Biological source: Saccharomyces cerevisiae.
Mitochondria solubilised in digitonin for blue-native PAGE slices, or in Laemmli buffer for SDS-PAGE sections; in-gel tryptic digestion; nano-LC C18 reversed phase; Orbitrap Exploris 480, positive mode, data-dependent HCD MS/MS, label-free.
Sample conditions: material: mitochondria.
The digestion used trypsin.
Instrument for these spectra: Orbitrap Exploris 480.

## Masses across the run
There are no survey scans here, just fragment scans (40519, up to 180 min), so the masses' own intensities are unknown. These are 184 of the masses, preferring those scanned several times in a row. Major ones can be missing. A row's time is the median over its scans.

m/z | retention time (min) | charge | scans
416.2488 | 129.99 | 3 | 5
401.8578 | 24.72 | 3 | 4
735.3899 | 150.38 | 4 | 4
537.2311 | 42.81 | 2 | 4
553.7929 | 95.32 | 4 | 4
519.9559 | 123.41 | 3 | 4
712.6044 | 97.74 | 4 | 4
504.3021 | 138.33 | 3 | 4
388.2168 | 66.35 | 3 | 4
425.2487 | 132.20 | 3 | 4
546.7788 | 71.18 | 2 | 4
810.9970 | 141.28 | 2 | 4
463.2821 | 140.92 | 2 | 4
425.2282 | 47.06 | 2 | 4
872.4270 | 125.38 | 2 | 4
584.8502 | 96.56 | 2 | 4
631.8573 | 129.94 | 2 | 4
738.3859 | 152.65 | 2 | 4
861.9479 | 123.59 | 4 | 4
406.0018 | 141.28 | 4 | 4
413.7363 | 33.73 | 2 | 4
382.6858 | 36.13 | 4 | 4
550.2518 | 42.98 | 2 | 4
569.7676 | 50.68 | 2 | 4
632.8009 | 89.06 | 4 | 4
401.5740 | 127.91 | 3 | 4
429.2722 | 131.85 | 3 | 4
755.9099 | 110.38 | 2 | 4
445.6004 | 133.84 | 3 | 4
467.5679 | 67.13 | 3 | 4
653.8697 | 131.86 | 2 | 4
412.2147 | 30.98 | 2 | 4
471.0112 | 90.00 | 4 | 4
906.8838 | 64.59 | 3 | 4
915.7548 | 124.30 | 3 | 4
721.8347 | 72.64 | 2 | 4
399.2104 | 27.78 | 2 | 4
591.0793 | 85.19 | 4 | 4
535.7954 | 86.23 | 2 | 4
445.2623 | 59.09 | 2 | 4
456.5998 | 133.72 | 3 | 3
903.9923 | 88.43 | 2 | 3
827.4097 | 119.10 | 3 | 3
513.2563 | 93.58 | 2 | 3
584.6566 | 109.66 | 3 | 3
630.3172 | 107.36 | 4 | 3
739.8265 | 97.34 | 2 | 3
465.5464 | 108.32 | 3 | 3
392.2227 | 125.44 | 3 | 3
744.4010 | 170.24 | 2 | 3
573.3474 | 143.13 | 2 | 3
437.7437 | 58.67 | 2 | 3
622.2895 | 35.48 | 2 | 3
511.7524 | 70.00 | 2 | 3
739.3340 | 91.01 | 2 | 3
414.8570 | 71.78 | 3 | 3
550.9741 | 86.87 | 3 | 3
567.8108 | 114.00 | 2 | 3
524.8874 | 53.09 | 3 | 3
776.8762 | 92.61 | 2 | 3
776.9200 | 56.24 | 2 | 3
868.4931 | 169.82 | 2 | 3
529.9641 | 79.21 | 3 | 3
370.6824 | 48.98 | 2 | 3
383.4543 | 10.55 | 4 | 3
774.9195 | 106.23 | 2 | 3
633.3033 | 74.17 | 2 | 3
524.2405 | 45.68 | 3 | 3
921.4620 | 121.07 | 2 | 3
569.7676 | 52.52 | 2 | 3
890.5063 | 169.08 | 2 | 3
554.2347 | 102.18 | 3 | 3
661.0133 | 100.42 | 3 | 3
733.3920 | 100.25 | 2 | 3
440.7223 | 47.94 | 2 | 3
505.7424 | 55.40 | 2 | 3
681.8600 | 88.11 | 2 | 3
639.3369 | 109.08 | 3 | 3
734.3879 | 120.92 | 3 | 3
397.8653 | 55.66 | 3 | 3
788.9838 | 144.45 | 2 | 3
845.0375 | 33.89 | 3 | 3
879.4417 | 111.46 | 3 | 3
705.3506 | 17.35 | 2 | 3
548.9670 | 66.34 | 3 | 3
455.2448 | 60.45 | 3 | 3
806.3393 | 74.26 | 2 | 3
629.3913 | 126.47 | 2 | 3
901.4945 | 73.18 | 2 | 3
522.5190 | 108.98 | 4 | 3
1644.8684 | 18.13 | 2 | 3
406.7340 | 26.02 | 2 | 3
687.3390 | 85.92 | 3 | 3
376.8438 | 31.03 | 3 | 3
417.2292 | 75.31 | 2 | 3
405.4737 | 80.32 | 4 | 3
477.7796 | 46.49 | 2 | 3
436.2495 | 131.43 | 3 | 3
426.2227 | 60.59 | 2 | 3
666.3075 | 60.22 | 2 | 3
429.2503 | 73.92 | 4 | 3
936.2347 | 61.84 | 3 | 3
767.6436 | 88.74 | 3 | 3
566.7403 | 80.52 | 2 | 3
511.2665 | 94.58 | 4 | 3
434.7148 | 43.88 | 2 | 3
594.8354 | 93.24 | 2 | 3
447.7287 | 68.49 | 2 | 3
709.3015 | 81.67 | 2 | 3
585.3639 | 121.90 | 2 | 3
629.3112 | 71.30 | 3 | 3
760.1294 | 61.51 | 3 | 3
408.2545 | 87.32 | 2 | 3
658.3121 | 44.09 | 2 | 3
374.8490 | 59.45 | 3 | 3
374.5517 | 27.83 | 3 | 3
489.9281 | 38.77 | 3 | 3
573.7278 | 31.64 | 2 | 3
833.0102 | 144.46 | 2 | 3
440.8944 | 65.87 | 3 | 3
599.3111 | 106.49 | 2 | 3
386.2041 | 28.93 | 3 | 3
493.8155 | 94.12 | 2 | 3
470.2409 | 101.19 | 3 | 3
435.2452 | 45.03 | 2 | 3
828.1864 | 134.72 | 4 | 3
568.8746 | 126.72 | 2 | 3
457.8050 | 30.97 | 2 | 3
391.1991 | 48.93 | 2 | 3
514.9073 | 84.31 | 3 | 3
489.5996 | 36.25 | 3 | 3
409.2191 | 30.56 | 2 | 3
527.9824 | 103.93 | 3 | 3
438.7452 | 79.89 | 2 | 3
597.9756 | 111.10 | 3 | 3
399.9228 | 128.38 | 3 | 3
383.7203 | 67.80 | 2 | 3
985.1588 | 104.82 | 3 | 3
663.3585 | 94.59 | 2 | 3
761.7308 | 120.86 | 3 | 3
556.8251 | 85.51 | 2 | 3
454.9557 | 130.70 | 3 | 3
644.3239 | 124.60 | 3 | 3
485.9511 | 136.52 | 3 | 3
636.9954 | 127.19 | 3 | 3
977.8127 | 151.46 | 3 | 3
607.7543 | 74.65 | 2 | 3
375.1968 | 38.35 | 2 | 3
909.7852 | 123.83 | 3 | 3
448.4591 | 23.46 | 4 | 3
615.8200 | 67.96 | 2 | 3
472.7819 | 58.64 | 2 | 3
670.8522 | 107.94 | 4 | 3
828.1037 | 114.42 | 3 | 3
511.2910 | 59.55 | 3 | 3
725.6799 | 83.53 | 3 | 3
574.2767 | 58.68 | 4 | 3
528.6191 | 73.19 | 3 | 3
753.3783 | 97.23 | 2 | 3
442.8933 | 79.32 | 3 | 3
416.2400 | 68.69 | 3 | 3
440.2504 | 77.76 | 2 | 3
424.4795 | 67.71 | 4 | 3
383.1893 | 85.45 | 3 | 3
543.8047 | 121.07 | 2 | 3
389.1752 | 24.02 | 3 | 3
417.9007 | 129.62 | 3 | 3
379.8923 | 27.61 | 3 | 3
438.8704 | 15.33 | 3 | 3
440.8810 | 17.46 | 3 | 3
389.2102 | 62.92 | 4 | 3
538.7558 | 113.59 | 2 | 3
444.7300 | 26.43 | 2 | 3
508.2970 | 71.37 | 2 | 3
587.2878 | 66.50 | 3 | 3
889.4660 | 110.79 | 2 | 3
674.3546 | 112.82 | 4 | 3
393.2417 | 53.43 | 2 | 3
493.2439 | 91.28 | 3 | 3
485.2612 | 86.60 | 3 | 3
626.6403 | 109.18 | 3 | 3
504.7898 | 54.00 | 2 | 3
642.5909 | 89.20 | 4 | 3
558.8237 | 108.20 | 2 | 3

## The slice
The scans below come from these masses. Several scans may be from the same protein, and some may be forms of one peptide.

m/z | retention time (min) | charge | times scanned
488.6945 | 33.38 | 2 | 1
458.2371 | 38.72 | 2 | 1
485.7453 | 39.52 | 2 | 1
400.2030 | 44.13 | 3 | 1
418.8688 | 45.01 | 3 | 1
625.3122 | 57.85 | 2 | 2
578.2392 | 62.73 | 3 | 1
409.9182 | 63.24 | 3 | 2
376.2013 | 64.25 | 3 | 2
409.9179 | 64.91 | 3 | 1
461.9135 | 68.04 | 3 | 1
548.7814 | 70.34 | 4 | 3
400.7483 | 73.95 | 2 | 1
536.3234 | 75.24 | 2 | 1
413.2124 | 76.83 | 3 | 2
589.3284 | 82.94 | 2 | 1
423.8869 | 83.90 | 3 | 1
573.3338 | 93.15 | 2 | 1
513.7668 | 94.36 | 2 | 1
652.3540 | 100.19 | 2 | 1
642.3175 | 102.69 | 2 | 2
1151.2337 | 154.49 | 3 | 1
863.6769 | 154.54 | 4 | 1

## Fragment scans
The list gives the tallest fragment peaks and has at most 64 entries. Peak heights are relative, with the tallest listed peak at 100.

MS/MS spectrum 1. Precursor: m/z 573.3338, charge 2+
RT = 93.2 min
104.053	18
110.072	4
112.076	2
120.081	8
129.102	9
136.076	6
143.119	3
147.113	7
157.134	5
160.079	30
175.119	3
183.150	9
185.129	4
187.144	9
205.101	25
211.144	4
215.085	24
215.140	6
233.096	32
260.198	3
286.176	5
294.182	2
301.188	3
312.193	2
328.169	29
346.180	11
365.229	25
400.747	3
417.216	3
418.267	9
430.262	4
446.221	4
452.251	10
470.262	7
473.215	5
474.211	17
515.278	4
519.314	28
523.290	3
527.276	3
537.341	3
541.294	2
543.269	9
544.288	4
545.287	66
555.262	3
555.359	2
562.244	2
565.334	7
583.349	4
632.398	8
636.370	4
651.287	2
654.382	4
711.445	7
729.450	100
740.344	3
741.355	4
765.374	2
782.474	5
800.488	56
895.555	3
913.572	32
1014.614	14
Peptide call: MTIAPITGTIK
Estimated confidence: 99%
Source protein: Cytochrome c oxidase subunit 9, mitochondrial (COX9, P07255)
Assignments:
- y(7), 729.450
- y(8), 800.488
- b(2), 233.096
- y(9), 913.572
- b(3)-H2O, 328.169
- y(5), 519.314
- y(7)++, 365.229
- a(2), 205.101
- b(2)-H2O, 215.085
- immonium M, 104.053
- y(10), 1014.614
- b(3), 346.180
- y(4), 418.267
- int TI-CO, 187.144
- y(1)-H2O, 129.102
- int PI-CO, 183.150
- y(6), 632.398
- y(7)-H2O, 711.445
- int PITGT, 470.262
- y(1), 147.113
- int TI, 215.140
- int TIA, 286.176
- y(8)-H2O, 782.474
- int IA-CO, 157.134
- int IA, 185.129
- int PI, 211.144
- int PITGTI, 583.349
- b(4), 417.216
- y(9)-H2O, 895.555
- y(8)++, 400.747
- y(2), 260.198
- int PIT, 312.193
- int PIT-H2O, 294.182

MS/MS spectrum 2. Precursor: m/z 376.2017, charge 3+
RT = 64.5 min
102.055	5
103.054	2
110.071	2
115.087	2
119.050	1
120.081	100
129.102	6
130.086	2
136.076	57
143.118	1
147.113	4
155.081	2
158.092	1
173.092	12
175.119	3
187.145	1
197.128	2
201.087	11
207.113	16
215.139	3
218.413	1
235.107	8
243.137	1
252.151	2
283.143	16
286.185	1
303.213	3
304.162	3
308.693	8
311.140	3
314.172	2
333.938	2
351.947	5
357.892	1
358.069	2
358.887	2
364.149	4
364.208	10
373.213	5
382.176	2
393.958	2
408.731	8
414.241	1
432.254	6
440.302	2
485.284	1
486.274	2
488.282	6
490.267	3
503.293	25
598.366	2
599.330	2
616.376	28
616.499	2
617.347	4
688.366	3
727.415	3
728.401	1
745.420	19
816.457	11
Peptide call: FYAELAERK
Estimated confidence: 99%
Source protein: Cytochrome c oxidase subunit 9, mitochondrial (COX9, P07255)
Assignments:
- immonium F, 120.081
- immonium Y, 136.076
- y(5), 616.376
- y(4), 503.293
- y(6), 745.420
- a(2), 283.143
- int YA-CO, 207.113
- int AE-CO, 173.092
- y(7), 816.457
- int AE, 201.087
- y(6)-H2O++, 364.208
- int YA, 235.107
- y(7)++, 408.731
- y(5)++, 308.693
- y(3), 432.254
- y(1)-H2O, 129.102
- immonium E, 102.055
- y(6)++, 373.213
- int YAE, 364.149
- y(1), 147.113
- y(8)++, 490.267
- y(2), 303.213
- y(6)-H2O, 727.415
- b(2), 311.140
- int AEL, 314.172
- b(3), 382.176
- y(1)-NH3, 130.086
- y(4)++, 252.151
- y(5)-H2O, 598.366
- y(6)-NH3, 728.401
- y(4)-H2O, 485.284
- y(2)-NH3, 286.185
- y(3)-H2O, 414.241

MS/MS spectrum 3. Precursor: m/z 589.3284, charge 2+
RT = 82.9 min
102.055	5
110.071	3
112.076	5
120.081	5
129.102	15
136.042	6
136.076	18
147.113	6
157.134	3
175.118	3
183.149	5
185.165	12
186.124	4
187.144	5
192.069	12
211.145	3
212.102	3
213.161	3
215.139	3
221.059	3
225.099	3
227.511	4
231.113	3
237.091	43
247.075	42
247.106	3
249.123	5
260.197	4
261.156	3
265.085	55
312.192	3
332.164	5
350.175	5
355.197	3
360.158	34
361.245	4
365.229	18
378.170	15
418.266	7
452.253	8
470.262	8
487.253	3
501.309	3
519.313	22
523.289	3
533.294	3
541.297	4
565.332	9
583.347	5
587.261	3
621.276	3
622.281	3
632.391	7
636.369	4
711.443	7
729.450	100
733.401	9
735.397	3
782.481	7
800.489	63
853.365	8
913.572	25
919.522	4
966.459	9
Compared with scan 1, the neutral mass is about 31.99 Da heavier. Shared peaks include scan 1's y(1), y(2), y(4), y(5), y(7), y(7)++, y(8) and y(9). Moved by the same mass: scan 1's b(2) to 265.085, b(3) to 378.170.
Peptide call: M[Dioxidation]TIAPITGTIK
Estimated confidence: 85%
Runners-up: something else - 15%
Source protein: Cytochrome c oxidase subunit 9, mitochondrial (COX9, P07255)
Assignments:
- y(7), 729.450
- y(8), 800.489
- b(2), 265.085
- a(2), 237.091
- b(2)-H2O, 247.075
- b(3)-H2O, 360.158
- y(9), 913.572
- y(5), 519.313
- y(7)++, 365.229
- b(3), 378.170
- y(1)-H2O, 129.102
- int PITGT, 470.262
- y(8)-H2O, 782.481
- y(4), 418.266
- y(7)-H2O, 711.443
- y(1), 147.113
- a(1), 136.042
- int PI-CO, 183.149
- int TI-CO, 187.144
- int PITGTI, 583.347
- a(3), 350.175
- y(2), 260.197
- y(3), 361.245
- int PIT, 312.192
- int TI, 215.139
- int PI, 211.145
- y(5)-H2O, 501.309

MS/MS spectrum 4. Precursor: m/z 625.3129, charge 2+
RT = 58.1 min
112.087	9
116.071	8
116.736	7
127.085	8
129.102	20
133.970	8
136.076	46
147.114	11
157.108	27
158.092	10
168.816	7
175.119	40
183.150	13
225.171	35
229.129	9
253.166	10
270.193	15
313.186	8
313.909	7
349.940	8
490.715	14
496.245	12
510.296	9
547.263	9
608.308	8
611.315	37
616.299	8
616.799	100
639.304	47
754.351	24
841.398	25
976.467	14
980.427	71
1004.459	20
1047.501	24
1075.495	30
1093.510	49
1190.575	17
Peptide call: not identified

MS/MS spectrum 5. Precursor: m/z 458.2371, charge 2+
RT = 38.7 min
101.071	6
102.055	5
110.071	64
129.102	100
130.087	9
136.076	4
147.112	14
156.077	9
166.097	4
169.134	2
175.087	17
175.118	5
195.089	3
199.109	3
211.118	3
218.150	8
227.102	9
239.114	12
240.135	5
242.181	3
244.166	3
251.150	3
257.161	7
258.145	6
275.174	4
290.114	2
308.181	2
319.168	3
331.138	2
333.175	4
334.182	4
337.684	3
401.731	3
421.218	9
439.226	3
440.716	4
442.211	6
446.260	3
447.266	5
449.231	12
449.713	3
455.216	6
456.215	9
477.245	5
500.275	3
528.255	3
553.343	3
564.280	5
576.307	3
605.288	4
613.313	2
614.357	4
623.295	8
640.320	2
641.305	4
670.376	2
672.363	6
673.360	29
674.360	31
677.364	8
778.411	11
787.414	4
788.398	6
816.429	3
Peptide call: HTLSW[Oxidation]QK
Estimated confidence: 90%
Source protein: Succinate dehydrogenase [ubiquinone] flavoprotein subunit, mitochondrial (SDH1, Q00711) (or a close relative)
Assignments:
- y(1)-H2O, 129.102
- immonium H, 110.071
- y(1), 147.112
- precursor-H2O++, 449.231
- b(2), 239.114
- y(6), 778.411
- b(4)-H2O, 421.218
- y(1)-NH3, 130.087
- b(5)-H2O, 623.295
- y(5), 677.364
- y(2)-H2O, 257.161
- immonium Q, 101.071
- y(2)-NH3, 258.145
- y(4), 564.280
- y(3), 477.245
- b(5), 641.305
- y(2), 275.174
- b(4), 439.226
- a(2), 211.118
- a(5), 613.313

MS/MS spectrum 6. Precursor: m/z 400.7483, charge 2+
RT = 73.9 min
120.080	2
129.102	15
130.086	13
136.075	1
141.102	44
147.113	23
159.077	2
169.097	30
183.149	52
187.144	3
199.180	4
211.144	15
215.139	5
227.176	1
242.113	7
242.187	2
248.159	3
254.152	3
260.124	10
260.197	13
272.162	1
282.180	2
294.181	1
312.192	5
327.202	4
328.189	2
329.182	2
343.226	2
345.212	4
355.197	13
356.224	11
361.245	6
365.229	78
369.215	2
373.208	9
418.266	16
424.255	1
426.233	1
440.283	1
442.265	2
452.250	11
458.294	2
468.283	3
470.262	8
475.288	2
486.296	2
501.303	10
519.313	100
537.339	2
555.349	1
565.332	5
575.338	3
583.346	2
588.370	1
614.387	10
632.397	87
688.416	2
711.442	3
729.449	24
Relative to scan 1, this peptide measures about 345.17 Da lighter. Shared peaks include scan 1's y(1), y(2), y(4), y(5), y(6), y(7) and y(7)++.
Peptide call: APITGTIK
Estimated confidence: 99%
Source protein: Cytochrome c oxidase subunit 9, mitochondrial (COX9, P07255)
Assignments:
- y(5), 519.313
- y(6), 632.397
- y(7)++, 365.229
- int PI-CO, 183.149
- a(2), 141.102
- b(2), 169.097
- y(7), 729.449
- y(1), 147.113
- y(4), 418.266
- int PI, 211.144
- y(1)-H2O, 129.102
- y(1)-NH3, 130.086
- y(2), 260.197
- y(7)-H2O++, 356.224
- y(5)-H2O, 501.303
- int TGT, 260.124
- y(6)-H2O, 614.387
- int ITGT, 373.208
- int PITGT, 470.262
- int TGT-H2O, 242.113
- y(3), 361.245
- int PIT, 312.192
- int IT, 215.139
- y(7)-H2O, 711.442
- int IT-CO, 187.144
- int ITG-H2O, 254.152
- b(3), 282.180
- int PITGTI, 583.346
- int PITG, 369.215
- int TG, 159.077
- y(2)-H2O, 242.187
- int ITG, 272.162
- int PIT-H2O, 294.181

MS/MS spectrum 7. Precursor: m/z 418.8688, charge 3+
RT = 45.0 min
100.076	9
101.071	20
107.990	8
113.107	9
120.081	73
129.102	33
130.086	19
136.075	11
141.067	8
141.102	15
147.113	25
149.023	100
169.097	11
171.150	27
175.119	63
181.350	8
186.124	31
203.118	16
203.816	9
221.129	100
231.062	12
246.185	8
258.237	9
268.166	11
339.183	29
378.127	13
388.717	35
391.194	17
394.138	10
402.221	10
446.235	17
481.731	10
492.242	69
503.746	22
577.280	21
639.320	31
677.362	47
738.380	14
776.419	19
Peptide call: TFDDVK[Carbamidomethyl]TTDR
Estimated confidence: 90%
Source protein: Succinate dehydrogenase [ubiquinone] flavoprotein subunit, mitochondrial (SDH1, Q00711)
Assignments:
- a(2), 221.129
- immonium F, 120.081
- y(4), 492.242
- y(1), 175.119
- y(5), 677.362
- y(6)++, 388.717
- y(5)++, 339.183
- y(8)++, 503.746
- y(9)++, 577.280
- y(7)++, 446.235
- y(3), 391.194
- int FDD, 378.127
- int DD, 231.062

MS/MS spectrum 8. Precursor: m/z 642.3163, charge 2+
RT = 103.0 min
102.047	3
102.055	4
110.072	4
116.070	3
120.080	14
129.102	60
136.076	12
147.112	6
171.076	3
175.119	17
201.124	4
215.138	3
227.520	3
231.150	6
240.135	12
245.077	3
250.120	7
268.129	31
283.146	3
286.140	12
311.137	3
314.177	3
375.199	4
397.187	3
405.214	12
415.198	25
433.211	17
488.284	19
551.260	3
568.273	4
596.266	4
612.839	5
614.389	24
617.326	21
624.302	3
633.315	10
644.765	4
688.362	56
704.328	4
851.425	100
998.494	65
Peptide call: EK[Formyl]FYAELAER
Estimated confidence: 50%
Runners-up: [Formyl]-EKFYAELAER - 40%
Positional isomers that this scan does not fully resolve.
Source protein: Cytochrome c oxidase subunit 9, mitochondrial (COX9, P07255)
Assignments, taking the likeliest candidate:
- y(7), 851.425
- y(8), 998.494
- y(6), 688.362
- b(2)-H2O, 268.129
- b(3)-H2O, 415.198
- y(5), 617.326
- y(4), 488.284
- b(3), 433.211
- y(1), 175.119
- immonium F, 120.080
- b(2), 286.140
- a(3), 405.214
- immonium Y, 136.076
- precursor-H2O++, 633.315
- y(3), 375.199
- a(1), 102.055
- a(4), 568.273
- b(4), 596.266
- int FY, 311.137
- int FY-CO, 283.146

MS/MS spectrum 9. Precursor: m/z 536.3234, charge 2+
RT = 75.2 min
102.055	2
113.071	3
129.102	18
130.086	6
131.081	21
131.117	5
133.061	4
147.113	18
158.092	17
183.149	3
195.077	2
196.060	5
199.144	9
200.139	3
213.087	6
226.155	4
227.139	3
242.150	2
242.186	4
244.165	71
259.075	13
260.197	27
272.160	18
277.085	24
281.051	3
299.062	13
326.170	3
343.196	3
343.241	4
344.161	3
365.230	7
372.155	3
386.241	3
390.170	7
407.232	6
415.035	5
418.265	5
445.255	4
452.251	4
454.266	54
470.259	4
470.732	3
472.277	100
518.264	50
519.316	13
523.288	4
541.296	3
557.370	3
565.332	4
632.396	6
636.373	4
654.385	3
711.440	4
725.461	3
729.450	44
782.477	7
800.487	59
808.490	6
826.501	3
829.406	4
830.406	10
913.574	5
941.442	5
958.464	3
Against scan 1, this peptide measures about 74.02 Da lighter. The peaks in common include scan 1's y(2), y(4), y(5), y(6), y(7), y(7)++, y(8) and y(9). Shifted by that mass: that scan's b(3) to 272.160 (b(2) here), b(4) to 343.196 (b(3) here).
Peptide call: [Carbamidomethyl]-TIAPITGTIK
Estimated confidence: 70%
Runners-up: something else - 30%
Source protein: Cytochrome c oxidase subunit 9, mitochondrial (COX9, P07255), if the peptide is right
Assignments:
- a(2), 244.165
- y(8), 800.487
- y(7), 729.450
- y(2), 260.197
- a(1), 131.081
- b(2), 272.160
- y(1), 147.113
- y(1)-H2O, 129.102
- y(5), 519.316
- y(8)-H2O, 782.477
- y(7)++, 365.230
- y(6), 632.396
- y(1)-NH3, 130.086
- y(9), 913.574
- y(4), 418.265
- y(2)-H2O, 242.186
- int PITGT, 470.259
- b(6)-H2O, 636.373
- y(7)-H2O, 711.440
- b(6), 654.385
- b(3), 343.196

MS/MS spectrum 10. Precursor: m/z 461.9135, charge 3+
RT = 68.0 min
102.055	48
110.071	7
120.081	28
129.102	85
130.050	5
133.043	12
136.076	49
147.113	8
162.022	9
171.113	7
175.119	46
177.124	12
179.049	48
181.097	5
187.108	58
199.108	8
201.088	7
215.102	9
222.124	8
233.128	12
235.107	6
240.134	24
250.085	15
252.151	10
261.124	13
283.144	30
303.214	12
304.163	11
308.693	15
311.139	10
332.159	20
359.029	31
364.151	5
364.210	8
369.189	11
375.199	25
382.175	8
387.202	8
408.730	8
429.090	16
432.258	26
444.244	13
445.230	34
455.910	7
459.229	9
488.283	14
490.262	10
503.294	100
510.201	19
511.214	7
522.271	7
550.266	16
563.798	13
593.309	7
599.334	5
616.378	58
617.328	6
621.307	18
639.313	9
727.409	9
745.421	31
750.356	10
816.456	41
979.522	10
Relative to scan 2, the neutral mass is about 257.14 Da heavier. Shared peaks include that scan's y(4), y(4)++, y(5), y(5)++, y(6), y(7), y(7)++ and y(8)++. Moved by the same mass: scan 2's b(3) to 639.313 (b(5) here).
Peptide call: EKFYAELAERK
Estimated confidence: 99%
Source protein: Cytochrome c oxidase subunit 9, mitochondrial (COX9, P07255)
Assignments:
- y(4), 503.294
- y(1)-H2O, 129.102
- y(5), 616.378
- immonium Y, 136.076
- a(1), 102.055
- y(7), 816.456
- y(6), 745.421
- int FY-CO, 283.144
- immonium F, 120.081
- y(3), 432.258
- b(2)-H2O, 240.134
- b(5)-H2O, 621.307
- b(4)-H2O, 550.266
- y(5)++, 308.693
- y(9)++, 563.798
- y(2), 303.214
- y(8)++, 490.262
- y(8), 979.522
- y(4)++, 252.151
- int FY, 311.139
- b(5), 639.313
- y(6)-H2O, 727.409
- y(6)-H2O++, 364.210
- int FYA, 382.175
- b(3)-H2O, 387.202
- y(7)++, 408.730
- y(1), 147.113
- int AE, 201.088
- precursor-H2O+++, 455.910
- int YA, 235.107
- int YAE, 364.151

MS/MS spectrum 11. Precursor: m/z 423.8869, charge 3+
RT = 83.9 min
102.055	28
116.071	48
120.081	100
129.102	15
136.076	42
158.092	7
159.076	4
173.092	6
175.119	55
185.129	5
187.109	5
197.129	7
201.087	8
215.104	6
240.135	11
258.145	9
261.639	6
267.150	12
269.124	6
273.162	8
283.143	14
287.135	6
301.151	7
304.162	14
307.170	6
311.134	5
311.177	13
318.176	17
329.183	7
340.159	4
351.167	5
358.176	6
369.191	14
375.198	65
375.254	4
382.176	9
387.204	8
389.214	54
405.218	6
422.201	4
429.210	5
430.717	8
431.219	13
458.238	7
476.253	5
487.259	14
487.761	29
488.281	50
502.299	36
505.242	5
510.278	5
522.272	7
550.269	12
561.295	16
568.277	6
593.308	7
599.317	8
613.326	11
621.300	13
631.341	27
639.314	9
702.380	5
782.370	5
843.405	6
Compared with scan 10, this peptide measures about 114.08 Da lighter. Recurring here: that scan's b(5). Shifted by that mass: that scan's y(6) to 631.341 (y(5) here), y(7) to 702.380 (y(6) here).
Peptide call: EKFYAE[Methyl]LAER
Estimated confidence: 85%
Runners-up: something else - 15%
Source protein: Cytochrome c oxidase subunit 9, mitochondrial (COX9, P07255)
Assignments:
- immonium F, 120.081
- y(3), 375.198
- y(1), 175.119
- y(4), 488.281
- immonium Y, 136.076
- a(1), 102.055
- y(5), 631.341
- y(2), 304.162
- b(5)-H2O, 621.300
- b(4)-H2O, 550.269
- y(5)-H2O, 613.326
- b(2)-H2O, 240.135
- b(5), 639.314
- int FYA, 382.176
- b(2), 258.145
- int AE, 201.087
- b(3)-H2O, 387.204
- y(1)-NH3, 158.092
- y(3)-NH3, 358.176
- int AE[Methyl], 215.104
- int AE-CO, 173.092
- y(2)-NH3, 287.135
- b(4), 568.277
- b(3), 405.218
- y(5)-H2O++, 307.170
- y(6), 702.380
- int AE[Methyl]-CO, 187.109
- int LA, 185.129
- b(6), 782.370

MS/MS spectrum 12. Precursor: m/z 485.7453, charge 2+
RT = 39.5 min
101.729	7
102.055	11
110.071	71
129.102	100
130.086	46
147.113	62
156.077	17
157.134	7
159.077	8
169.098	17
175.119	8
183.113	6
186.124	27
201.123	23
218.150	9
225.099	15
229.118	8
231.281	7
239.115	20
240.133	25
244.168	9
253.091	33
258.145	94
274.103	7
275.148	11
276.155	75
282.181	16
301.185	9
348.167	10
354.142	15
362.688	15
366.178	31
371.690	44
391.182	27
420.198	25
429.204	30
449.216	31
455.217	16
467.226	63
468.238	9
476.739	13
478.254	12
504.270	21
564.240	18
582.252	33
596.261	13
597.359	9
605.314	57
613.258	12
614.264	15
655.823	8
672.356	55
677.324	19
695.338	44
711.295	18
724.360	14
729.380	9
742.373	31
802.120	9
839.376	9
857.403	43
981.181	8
Peptide call: IDHTLDEK
Estimated confidence: 99%
Source protein: Succinate dehydrogenase [ubiquinone] flavoprotein subunit, mitochondrial (SDH1, Q00711)
Assignments:
- y(1)-H2O, 129.102
- y(2)-H2O, 258.145
- y(2), 276.155
- immonium H, 110.071
- b(4), 467.226
- y(1), 147.113
- y(5), 605.314
- y(1)-NH3, 130.086
- y(6)++, 371.690
- b(6), 695.338
- y(7), 857.403
- int DH, 253.091
- b(3), 366.178
- y(6), 742.373
- b(4)-H2O, 449.216
- y(7)++, 429.204
- y(3), 391.182
- y(7)-H2O++, 420.198
- a(2), 201.123
- y(4), 504.270
- int HT, 239.115
- b(6)-H2O, 677.324
- int DH-CO, 225.099
- int DHT, 354.142
- y(6)-H2O++, 362.688
- y(6)-H2O, 724.360
- precursor-H2O++, 476.739
- immonium E, 102.055
- b(2), 229.118

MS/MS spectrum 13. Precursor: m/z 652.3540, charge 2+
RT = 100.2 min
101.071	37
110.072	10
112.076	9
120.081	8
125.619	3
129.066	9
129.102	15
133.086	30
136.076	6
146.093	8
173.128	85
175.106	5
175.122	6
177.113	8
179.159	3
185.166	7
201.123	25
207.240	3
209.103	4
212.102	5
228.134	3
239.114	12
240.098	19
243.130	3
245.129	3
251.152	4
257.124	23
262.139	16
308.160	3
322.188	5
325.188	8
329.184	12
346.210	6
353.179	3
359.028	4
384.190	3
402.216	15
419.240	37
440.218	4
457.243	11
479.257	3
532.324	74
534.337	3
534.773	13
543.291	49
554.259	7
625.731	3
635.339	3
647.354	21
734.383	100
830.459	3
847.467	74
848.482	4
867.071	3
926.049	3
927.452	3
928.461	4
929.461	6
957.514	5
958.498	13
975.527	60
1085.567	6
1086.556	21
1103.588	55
Peptide call: TVQQISDLPFR
Estimated confidence: 99%
Source protein: Mitochondrial import inner membrane translocase subunit TIM22 (TIM22, Q12328)
Assignments:
- y(6), 734.383
- a(2), 173.128
- y(4), 532.324
- y(7), 847.467
- y(8), 975.527
- y(9), 1103.588
- y(9)-H2O++, 543.291
- immonium Q, 101.071
- y(3), 419.240
- b(2), 201.123
- int QQ, 257.124
- y(9)-NH3, 1086.556
- y(5), 647.354
- y(3)-NH3, 402.216
- y(8)-NH3, 958.498
- b(3), 329.184
- b(4), 457.243
- immonium F, 120.081
- y(9)-H2O, 1085.567
- y(1), 175.122
- y(2), 322.188
- y(8)-H2O, 957.514
- b(4)-NH3, 440.218
- int VQ, 228.134
- int PF, 245.129
- y(8)-H2O++, 479.257

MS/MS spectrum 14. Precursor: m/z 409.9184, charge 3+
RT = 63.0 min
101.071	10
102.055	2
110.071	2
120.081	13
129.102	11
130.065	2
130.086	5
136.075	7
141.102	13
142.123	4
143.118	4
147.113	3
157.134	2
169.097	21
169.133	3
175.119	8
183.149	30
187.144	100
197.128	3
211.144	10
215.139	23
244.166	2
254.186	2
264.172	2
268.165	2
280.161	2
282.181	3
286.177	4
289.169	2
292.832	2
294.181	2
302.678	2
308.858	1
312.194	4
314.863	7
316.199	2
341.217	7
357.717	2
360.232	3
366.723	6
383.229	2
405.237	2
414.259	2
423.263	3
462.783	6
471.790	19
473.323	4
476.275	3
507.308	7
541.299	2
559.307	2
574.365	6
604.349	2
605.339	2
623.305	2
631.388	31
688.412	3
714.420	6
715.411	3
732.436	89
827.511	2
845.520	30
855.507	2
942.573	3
Peptide call: TIAPITGTIK[Carbamidomethyl]R
Estimated confidence: 90%
Source protein: Cytochrome c oxidase subunit 9, mitochondrial (COX9, P07255)
Assignments:
- a(2), 187.144
- y(6), 732.436
- y(5), 631.388
- int PI-CO, 183.149
- y(7), 845.520
- b(2), 215.139
- int AP, 169.097
- y(8)++, 471.790
- int AP-CO, 141.102
- int PI, 211.144
- y(1), 175.119
- y(8)+++, 314.863
- y(9)++, 507.308
- y(8)-H2O++, 462.783
- y(4), 574.365
- y(6)-H2O, 714.420
- y(6)++, 366.723
- b(3), 286.177
- int PIT, 312.194
- y(3), 473.323
- y(6)-NH3, 715.411
- y(7)++, 423.263
- y(8), 942.573
- y(2), 360.232
- int IAP, 282.181
- b(2)-H2O, 197.128
- b(4), 383.229
- y(7)-H2O, 827.511
- int PIT-H2O, 294.181
- y(6)-H2O++, 357.717
- b(3)-H2O, 268.165
- y(5)++, 316.199
- y(7)-H2O++, 414.259

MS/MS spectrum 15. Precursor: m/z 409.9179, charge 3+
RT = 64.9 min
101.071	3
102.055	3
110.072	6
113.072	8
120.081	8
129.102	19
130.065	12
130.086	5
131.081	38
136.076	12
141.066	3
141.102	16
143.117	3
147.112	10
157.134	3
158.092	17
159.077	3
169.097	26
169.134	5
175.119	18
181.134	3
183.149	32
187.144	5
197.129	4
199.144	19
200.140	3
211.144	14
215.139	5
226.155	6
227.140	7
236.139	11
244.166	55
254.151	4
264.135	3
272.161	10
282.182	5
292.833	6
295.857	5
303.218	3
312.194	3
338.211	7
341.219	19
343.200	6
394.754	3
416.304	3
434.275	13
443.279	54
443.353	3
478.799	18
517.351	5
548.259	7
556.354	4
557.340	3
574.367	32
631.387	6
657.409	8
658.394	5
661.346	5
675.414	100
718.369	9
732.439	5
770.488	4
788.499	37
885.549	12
Peptide call: [Carbamidomethyl]-TIAPITGTIKR
Estimated confidence: 85%
Runners-up: something else - 15%
Source protein: Cytochrome c oxidase subunit 9, mitochondrial (COX9, P07255)
Assignments:
- y(6), 675.414
- a(2), 244.166
- y(8)++, 443.279
- a(1), 131.081
- y(7), 788.499
- y(5), 574.367
- int PI-CO, 183.149
- int AP, 169.097
- y(9)++, 478.799
- y(1), 175.119
- y(1)-NH3, 158.092
- int AP-CO, 141.102
- int PI, 211.144
- y(8)-H2O++, 434.275
- y(8), 885.549
- b(2), 272.161
- y(6)-H2O, 657.409
- y(6)++, 338.211
- b(3), 343.200
- int IT, 215.139
- int IT-CO, 187.144
- int IAP, 282.182
- y(4), 517.351
- y(6)-NH3, 658.394
- y(8)+++, 295.857
- y(7)-H2O, 770.488
- int IT-H2O, 197.129
- b(2)-H2O, 254.151
- y(5)-H2O, 556.354
- int PIT, 312.194
- y(7)++, 394.754
- y(2), 303.218
- y(5)-NH3, 557.340
- b(1), 159.077
- y(3)-NH3++, 200.140

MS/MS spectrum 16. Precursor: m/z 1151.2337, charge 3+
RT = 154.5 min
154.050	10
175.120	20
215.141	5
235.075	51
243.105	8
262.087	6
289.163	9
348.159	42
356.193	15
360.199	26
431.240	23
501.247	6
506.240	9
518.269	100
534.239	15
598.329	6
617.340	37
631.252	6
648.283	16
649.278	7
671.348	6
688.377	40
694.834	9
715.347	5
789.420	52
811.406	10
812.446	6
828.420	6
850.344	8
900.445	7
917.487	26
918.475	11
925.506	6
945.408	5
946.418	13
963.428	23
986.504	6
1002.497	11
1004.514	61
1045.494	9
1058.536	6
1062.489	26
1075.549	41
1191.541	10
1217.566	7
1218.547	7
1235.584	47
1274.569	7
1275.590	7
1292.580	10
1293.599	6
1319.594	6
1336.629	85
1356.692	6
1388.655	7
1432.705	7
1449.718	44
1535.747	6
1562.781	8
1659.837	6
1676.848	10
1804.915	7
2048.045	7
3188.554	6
Peptide call: SM[Oxidation]IWNSDLVETLELQNLLTC[Carbamidomethyl]ASQTAVSAANR
Estimated confidence: 99%
Source protein: Succinate dehydrogenase [ubiquinone] flavoprotein subunit, mitochondrial (SDH1, Q00711)
Assignments:
- y(5), 518.269
- y(13), 1336.629
- y(10), 1004.514
- y(8), 789.420
- b(2), 235.075
- y(12), 1235.584
- y(14), 1449.718
- b(3), 348.159
- y(11), 1075.549
- y(7), 688.377
- y(6), 617.340
- b(9), 1062.489
- y(3), 360.199
- y(9), 917.487
- y(4), 431.240
- b(8), 963.428
- y(1), 175.120
- b(5), 648.283
- b(4), 534.239
- int LQN, 356.193
- b(10), 1191.541
- b(11), 1292.580
- y(16), 1676.848
- y(2), 289.163
- b(7), 850.344
- y(15), 1562.781
- y(17), 1804.915
- y(12)-NH3, 1218.547
- y(9)-NH3, 900.445
- b(11)-H2O, 1274.569
- b(12)-NH3, 1388.655
- y(12)-H2O, 1217.566
- y(14)-NH3, 1432.705
- b(5)-NH3, 631.252
- y(5)-NH3, 501.247
- y(11)-NH3, 1058.536
- y(16)-NH3, 1659.837
- y(7)-NH3, 671.348
- y(13)-NH3, 1319.594
- int TC[Carbamidomethyl], 262.087
- y(10)-H2O, 986.504
- b(8)-H2O, 945.408
- int TL, 215.141

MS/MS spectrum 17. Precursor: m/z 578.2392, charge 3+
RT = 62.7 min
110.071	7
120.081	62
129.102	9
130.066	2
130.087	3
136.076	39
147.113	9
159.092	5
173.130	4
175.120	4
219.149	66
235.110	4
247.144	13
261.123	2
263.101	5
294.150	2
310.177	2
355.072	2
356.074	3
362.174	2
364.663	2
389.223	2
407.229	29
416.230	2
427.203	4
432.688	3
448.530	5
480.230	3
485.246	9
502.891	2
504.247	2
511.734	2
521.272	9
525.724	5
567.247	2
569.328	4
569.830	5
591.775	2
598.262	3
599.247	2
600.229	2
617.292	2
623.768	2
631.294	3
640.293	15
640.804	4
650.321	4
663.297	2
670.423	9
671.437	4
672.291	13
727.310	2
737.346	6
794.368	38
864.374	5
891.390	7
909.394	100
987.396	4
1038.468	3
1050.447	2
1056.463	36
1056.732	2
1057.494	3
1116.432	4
Peptide call: [Glu->pyro-Glu]-EDYPNRDDEHWM[Oxidation]K
Estimated confidence: 70%
Runners-up: something else - 30%
Source protein: Succinate dehydrogenase [ubiquinone] flavoprotein subunit, mitochondrial (SDH1, Q00711), if the peptide is right
Assignments:
- immonium Y, 136.076
- y(10)++, 672.291
- y(1), 147.113
- y(1)-H2O, 129.102
- immonium H, 110.071
- immonium W, 159.092
- y(10)+++, 448.530
- b(8), 987.396
- b(9), 1116.432
- y(3), 480.230
- y(1)-NH3, 130.087
- y(2), 294.150
- y(5)-H2O++, 364.663
- y(11)+++, 502.891
- y(10)-H2O++, 663.297
- y(4), 617.292
- y(9)-CH4SO++, 591.775
- y(3)-CH4SO, 416.230
- y(9)++, 623.768

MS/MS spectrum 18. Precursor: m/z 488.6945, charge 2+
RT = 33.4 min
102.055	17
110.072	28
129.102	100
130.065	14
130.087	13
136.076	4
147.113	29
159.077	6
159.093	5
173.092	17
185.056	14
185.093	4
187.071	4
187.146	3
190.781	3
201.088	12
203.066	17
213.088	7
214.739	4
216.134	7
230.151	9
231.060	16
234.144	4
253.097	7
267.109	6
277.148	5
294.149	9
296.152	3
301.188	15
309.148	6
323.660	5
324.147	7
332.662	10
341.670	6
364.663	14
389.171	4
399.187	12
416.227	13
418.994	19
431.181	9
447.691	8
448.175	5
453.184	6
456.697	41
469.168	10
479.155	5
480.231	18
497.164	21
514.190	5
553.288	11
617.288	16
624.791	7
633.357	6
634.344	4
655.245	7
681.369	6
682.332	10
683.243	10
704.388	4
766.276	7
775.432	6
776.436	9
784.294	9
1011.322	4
Peptide call: DDEHWM[Oxidation]K
Estimated confidence: 99%
Source protein: Succinate dehydrogenase [ubiquinone] flavoprotein subunit, mitochondrial (SDH1, Q00711)
Assignments:
- y(1)-H2O, 129.102
- precursor-CH4SO++, 456.697
- y(1), 147.113
- immonium H, 110.072
- b(4), 497.164
- y(3), 480.231
- a(2), 203.066
- immonium E, 102.055
- y(4), 617.288
- b(2), 231.060
- y(5)-H2O++, 364.663
- y(3)-CH4SO, 416.227
- y(1)-NH3, 130.087
- y(4)-CH4SO, 553.288
- y(5)-CH4SO, 682.332
- b(5), 683.243
- a(4), 469.168
- y(6)++, 431.181
- y(2)-CH4SO, 230.151
- y(2), 294.149
- a(5), 655.245
- b(6)-CH4SO, 766.276
- y(4)++, 309.148
- immonium W, 159.093
- b(4)-H2O, 479.155
- y(4)-CH4SO++, 277.148

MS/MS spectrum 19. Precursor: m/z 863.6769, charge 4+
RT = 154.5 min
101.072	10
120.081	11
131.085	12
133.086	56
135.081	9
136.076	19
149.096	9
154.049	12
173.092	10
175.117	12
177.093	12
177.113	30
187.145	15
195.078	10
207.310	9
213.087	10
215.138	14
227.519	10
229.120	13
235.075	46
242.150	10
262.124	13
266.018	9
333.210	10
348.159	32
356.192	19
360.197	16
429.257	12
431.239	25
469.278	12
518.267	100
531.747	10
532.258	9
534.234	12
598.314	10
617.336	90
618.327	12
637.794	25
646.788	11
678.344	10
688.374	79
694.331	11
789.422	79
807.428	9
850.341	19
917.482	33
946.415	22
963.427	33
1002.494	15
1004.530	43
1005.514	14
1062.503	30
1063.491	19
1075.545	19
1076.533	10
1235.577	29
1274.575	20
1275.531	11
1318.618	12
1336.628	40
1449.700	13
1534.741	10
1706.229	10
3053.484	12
Same neutral mass as scan 16, at another charge and at about the same time. The peaks in common include scan 16's y(7), y(8), y(9), y(10), y(11), y(12), y(13) and y(14).
Peptide call: SM[Oxidation]IWNSDLVETLELQNLLTC[Carbamidomethyl]ASQTAVSAANR
Estimated confidence: 99%
Source protein: Succinate dehydrogenase [ubiquinone] flavoprotein subunit, mitochondrial (SDH1, Q00711)
Assignments:
- y(5), 518.267
- y(6), 617.336
- y(7), 688.374
- y(8), 789.422
- b(2), 235.075
- y(10), 1004.530
- y(13), 1336.628
- y(9), 917.482
- b(8), 963.427
- b(3), 348.159
- b(9), 1062.503
- y(12), 1235.577
- y(4), 431.239
- b(8)-NH3, 946.415
- b(11)-H2O, 1274.575
- y(11), 1075.545
- int LQN, 356.192
- b(7), 850.341
- y(3), 360.197
- int TL-CO, 187.145
- int TL, 215.138
- y(14), 1449.700
- int DL, 229.120
- y(13)-H2O, 1318.618
- y(1), 175.117
- int LQNL, 469.278
- b(4), 534.234
- int LQ, 242.150
- immonium Q, 101.072
- int TA, 173.092

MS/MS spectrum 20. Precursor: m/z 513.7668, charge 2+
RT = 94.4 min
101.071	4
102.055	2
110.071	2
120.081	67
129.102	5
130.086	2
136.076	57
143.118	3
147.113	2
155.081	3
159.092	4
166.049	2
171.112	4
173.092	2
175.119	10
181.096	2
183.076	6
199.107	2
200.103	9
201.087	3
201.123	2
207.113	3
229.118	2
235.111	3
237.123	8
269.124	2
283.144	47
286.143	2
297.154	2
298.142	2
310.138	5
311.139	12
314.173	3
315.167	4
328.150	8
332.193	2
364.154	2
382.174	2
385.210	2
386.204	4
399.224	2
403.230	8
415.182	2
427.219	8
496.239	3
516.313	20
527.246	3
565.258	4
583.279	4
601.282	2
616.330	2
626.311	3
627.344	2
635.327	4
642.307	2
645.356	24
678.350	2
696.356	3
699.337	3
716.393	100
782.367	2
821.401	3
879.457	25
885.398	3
Compared with scan 2, the neutral mass is about 100.06 Da lighter. The peaks in common include scan 2's b(2) and b(3). Shifted by that mass: scan 2's y(3) to 332.193 (y(2) here), y(4) to 403.230 (y(3) here), y(5) to 516.313 (y(4) here), y(6) to 645.356 (y(5) here), y(7) to 716.393 (y(6) here).
Peptide call: FYAELAE[Methyl]R[Methyl]
Estimated confidence: 90%
Source protein: Cytochrome c oxidase subunit 9, mitochondrial (COX9, P07255)
Assignments:
- y(6), 716.393
- immonium F, 120.081
- immonium Y, 136.076
- a(2), 283.144
- y(7), 879.457
- y(5), 645.356
- y(4), 516.313
- b(2), 311.139
- y(3), 403.230
- int AE-H2O, 183.076
- y(3)-NH3, 386.204
- y(2)-NH3, 315.167
- y(5)-H2O++, 314.173
- int AE, 201.087
- y(2), 332.193
- y(5)-H2O, 627.344
- b(3), 382.174
- int AELA, 385.210
- int AE-CO, 173.092
- immonium E, 102.055

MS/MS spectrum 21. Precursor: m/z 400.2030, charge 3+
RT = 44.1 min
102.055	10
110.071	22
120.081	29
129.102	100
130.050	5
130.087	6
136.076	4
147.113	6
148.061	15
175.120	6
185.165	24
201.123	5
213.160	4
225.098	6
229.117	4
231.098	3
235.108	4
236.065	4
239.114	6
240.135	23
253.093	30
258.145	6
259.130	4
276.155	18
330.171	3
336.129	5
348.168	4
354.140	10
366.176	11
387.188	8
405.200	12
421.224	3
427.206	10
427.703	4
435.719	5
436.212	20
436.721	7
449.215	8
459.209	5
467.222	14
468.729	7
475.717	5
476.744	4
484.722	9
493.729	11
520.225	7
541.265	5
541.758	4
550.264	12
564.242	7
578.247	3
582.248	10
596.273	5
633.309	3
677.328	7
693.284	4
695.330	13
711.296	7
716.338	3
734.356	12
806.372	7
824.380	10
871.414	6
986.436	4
Peptide call: VIDHTLDEKE
Estimated confidence: 99%
Source protein: Succinate dehydrogenase [ubiquinone] flavoprotein subunit, mitochondrial (SDH1, Q00711)
Assignments:
- a(2), 185.165
- immonium H, 110.071
- y(7)++, 436.212
- y(2), 276.155
- y(1), 148.061
- int IDHT, 467.222
- y(3), 405.200
- y(9)++, 550.264
- y(6), 734.356
- int IDH, 366.176
- y(8)++, 493.729
- y(7)-H2O++, 427.206
- int DHT, 354.140
- immonium E, 102.055
- y(8)-H2O++, 484.722
- y(3)-H2O, 387.188
- y(4), 520.225
- y(2)-H2O, 258.145
- y(7), 871.414
- int DHT-H2O, 336.129
- y(9)-H2O++, 541.265
- y(1)-H2O, 130.050
- int TLDE, 459.209
- y(7)-NH3++, 427.703
- b(2), 213.160
- y(2)-NH3, 259.130
- y(8), 986.436
- y(9)-NH3++, 541.758
- y(5), 633.309

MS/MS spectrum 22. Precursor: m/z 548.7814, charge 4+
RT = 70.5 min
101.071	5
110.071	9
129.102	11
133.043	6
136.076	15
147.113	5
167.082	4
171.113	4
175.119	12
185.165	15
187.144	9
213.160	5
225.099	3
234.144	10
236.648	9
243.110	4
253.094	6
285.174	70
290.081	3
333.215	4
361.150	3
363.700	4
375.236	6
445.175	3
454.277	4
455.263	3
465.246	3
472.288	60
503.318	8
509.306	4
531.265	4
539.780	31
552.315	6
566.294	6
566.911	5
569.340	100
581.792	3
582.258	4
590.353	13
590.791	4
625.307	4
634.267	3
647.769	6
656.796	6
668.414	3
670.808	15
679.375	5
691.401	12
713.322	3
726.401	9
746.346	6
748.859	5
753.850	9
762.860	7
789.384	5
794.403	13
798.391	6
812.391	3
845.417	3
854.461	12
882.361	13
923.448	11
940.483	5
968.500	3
Peptide call: VIDHTLDEKEC[Carbamidomethyl]PSVPPTVR
Estimated confidence: 99%
Source protein: Succinate dehydrogenase [ubiquinone] flavoprotein subunit, mitochondrial (SDH1, Q00711)
Assignments:
- y(5), 569.340
- y(5)++, 285.174
- y(4), 472.288
- a(2), 185.165
- b(11)++, 670.808
- b(7), 794.403
- y(1), 175.119
- b(8), 923.448
- b(13)-H2O++, 753.850
- immonium H, 110.071
- y(4)++, 236.648
- b(13)++, 762.860
- y(5)-NH3, 552.315
- b(5), 566.294
- int DH, 253.094
- y(3), 375.236
- immonium C(cam), 133.043
- b(6), 679.375
- y(13)-NH3++, 748.859
- b(2), 213.160
- b(10)++, 590.791
- y(4)-H2O, 454.277
- b(4), 465.246
- b(10)-H2O++, 581.792
- y(4)-NH3, 455.263
- int EC[Carbamidomethyl], 290.081
- int DH-CO, 225.099
- y(6), 668.414
- b(14)++, 812.391

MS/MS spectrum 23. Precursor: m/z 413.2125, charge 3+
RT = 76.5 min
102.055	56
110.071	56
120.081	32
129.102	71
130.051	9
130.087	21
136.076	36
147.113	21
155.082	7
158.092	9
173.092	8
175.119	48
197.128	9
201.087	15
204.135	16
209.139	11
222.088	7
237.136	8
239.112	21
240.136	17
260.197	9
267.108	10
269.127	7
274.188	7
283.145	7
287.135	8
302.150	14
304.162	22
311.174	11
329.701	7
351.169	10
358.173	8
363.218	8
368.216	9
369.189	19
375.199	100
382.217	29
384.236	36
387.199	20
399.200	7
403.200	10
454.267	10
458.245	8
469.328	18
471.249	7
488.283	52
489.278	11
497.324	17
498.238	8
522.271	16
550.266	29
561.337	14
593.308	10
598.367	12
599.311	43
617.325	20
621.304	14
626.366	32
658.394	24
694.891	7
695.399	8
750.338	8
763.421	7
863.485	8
Against scan 11, this peptide measures about 32.02 Da lighter. Shared peaks include scan 11's y(1), y(2), y(3) and y(4).
Peptide call: [Glu->pyro-Glu]-EKFYAELAER
Estimated confidence: 50%
Runners-up: something else - 50%
Source protein: Cytochrome c oxidase subunit 9, mitochondrial (COX9, P07255), if the peptide is right
Assignments:
- y(3), 375.199
- immonium E, 102.055
- y(4), 488.283
- y(1), 175.119
- y(5)-H2O, 599.311
- immonium Y, 136.076
- immonium F, 120.081
- b(4), 550.266
- y(2), 304.162
- b(3), 387.199
- y(5), 617.325
- b(3)-H2O, 369.189
- b(2), 240.136
- a(4), 522.271
- int AE, 201.087
- b(5)-H2O++, 302.150
- b(5), 621.304
- a(5), 593.308
- y(1)-NH3, 158.092
- y(3)-NH3, 358.173
- y(2)-NH3, 287.135
- int AE-CO, 173.092

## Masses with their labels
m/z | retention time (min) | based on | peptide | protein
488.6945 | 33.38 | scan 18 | DDEHWM[Oxidation]K | SDH1
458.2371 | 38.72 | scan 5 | HTLSW[Oxidation]QK | SDH1 (or a close relative)
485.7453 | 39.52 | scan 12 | IDHTLDEK | SDH1
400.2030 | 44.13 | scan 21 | VIDHTLDEKE | SDH1
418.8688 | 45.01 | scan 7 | TFDDVK[Carbamidomethyl]TTDR | SDH1
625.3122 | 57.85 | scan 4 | unlabelled | -
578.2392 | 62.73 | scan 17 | [Glu->pyro-Glu]-EDYPNRDDEHWM[Oxidation]K (uncertain) | SDH1, if the peptide is right
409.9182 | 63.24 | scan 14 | TIAPITGTIK[Carbamidomethyl]R | COX9
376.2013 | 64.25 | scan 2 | FYAELAERK | COX9
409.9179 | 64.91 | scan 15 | [Carbamidomethyl]-TIAPITGTIKR | COX9
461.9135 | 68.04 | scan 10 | EKFYAELAERK | COX9
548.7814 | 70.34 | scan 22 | VIDHTLDEKEC[Carbamidomethyl]PSVPPTVR | SDH1
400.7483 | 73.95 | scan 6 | APITGTIK | COX9
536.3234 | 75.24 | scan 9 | [Carbamidomethyl]-TIAPITGTIK (uncertain) | COX9, if the peptide is right
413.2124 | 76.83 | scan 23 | [Glu->pyro-Glu]-EKFYAELAER (uncertain) | COX9, if the peptide is right
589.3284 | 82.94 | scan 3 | M[Dioxidation]TIAPITGTIK | COX9
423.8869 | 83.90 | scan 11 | EKFYAE[Methyl]LAER | COX9
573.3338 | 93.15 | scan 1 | MTIAPITGTIK | COX9
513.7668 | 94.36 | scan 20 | FYAELAE[Methyl]R[Methyl] | COX9
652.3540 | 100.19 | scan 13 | TVQQISDLPFR | TIM22
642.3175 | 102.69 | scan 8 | EK[Formyl]FYAELAER (site uncertain) | COX9
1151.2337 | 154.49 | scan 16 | SM[Oxidation]IWNSDLVETLELQNLLTC[Carbamidomethyl]ASQTAVSAANR | SDH1
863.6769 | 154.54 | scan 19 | SM[Oxidation]IWNSDLVETLELQNLLTC[Carbamidomethyl]ASQTAVSAANR | SDH1

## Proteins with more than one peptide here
- Scans 1, 2, 3, 6, 8, 10, 11, 14, 15 and 20: 7 peptides of Cytochrome c oxidase subunit 9, mitochondrial (COX9, P07255). These scans cover residues 1-12 and 45-55 of its 59 residues. Scans 9 and 23 may belong here too.
- Scans 5, 7, 12, 16, 18, 19, 21 and 22: 7 peptides of Succinate dehydrogenase [ubiquinone] flavoprotein subunit, mitochondrial (SDH1, Q00711). These scans cover residues 538-578, 594-607 and 620-638 of its 640 residues. 1 of the peptides could also come from a close relative. Scan 17 may belong here too.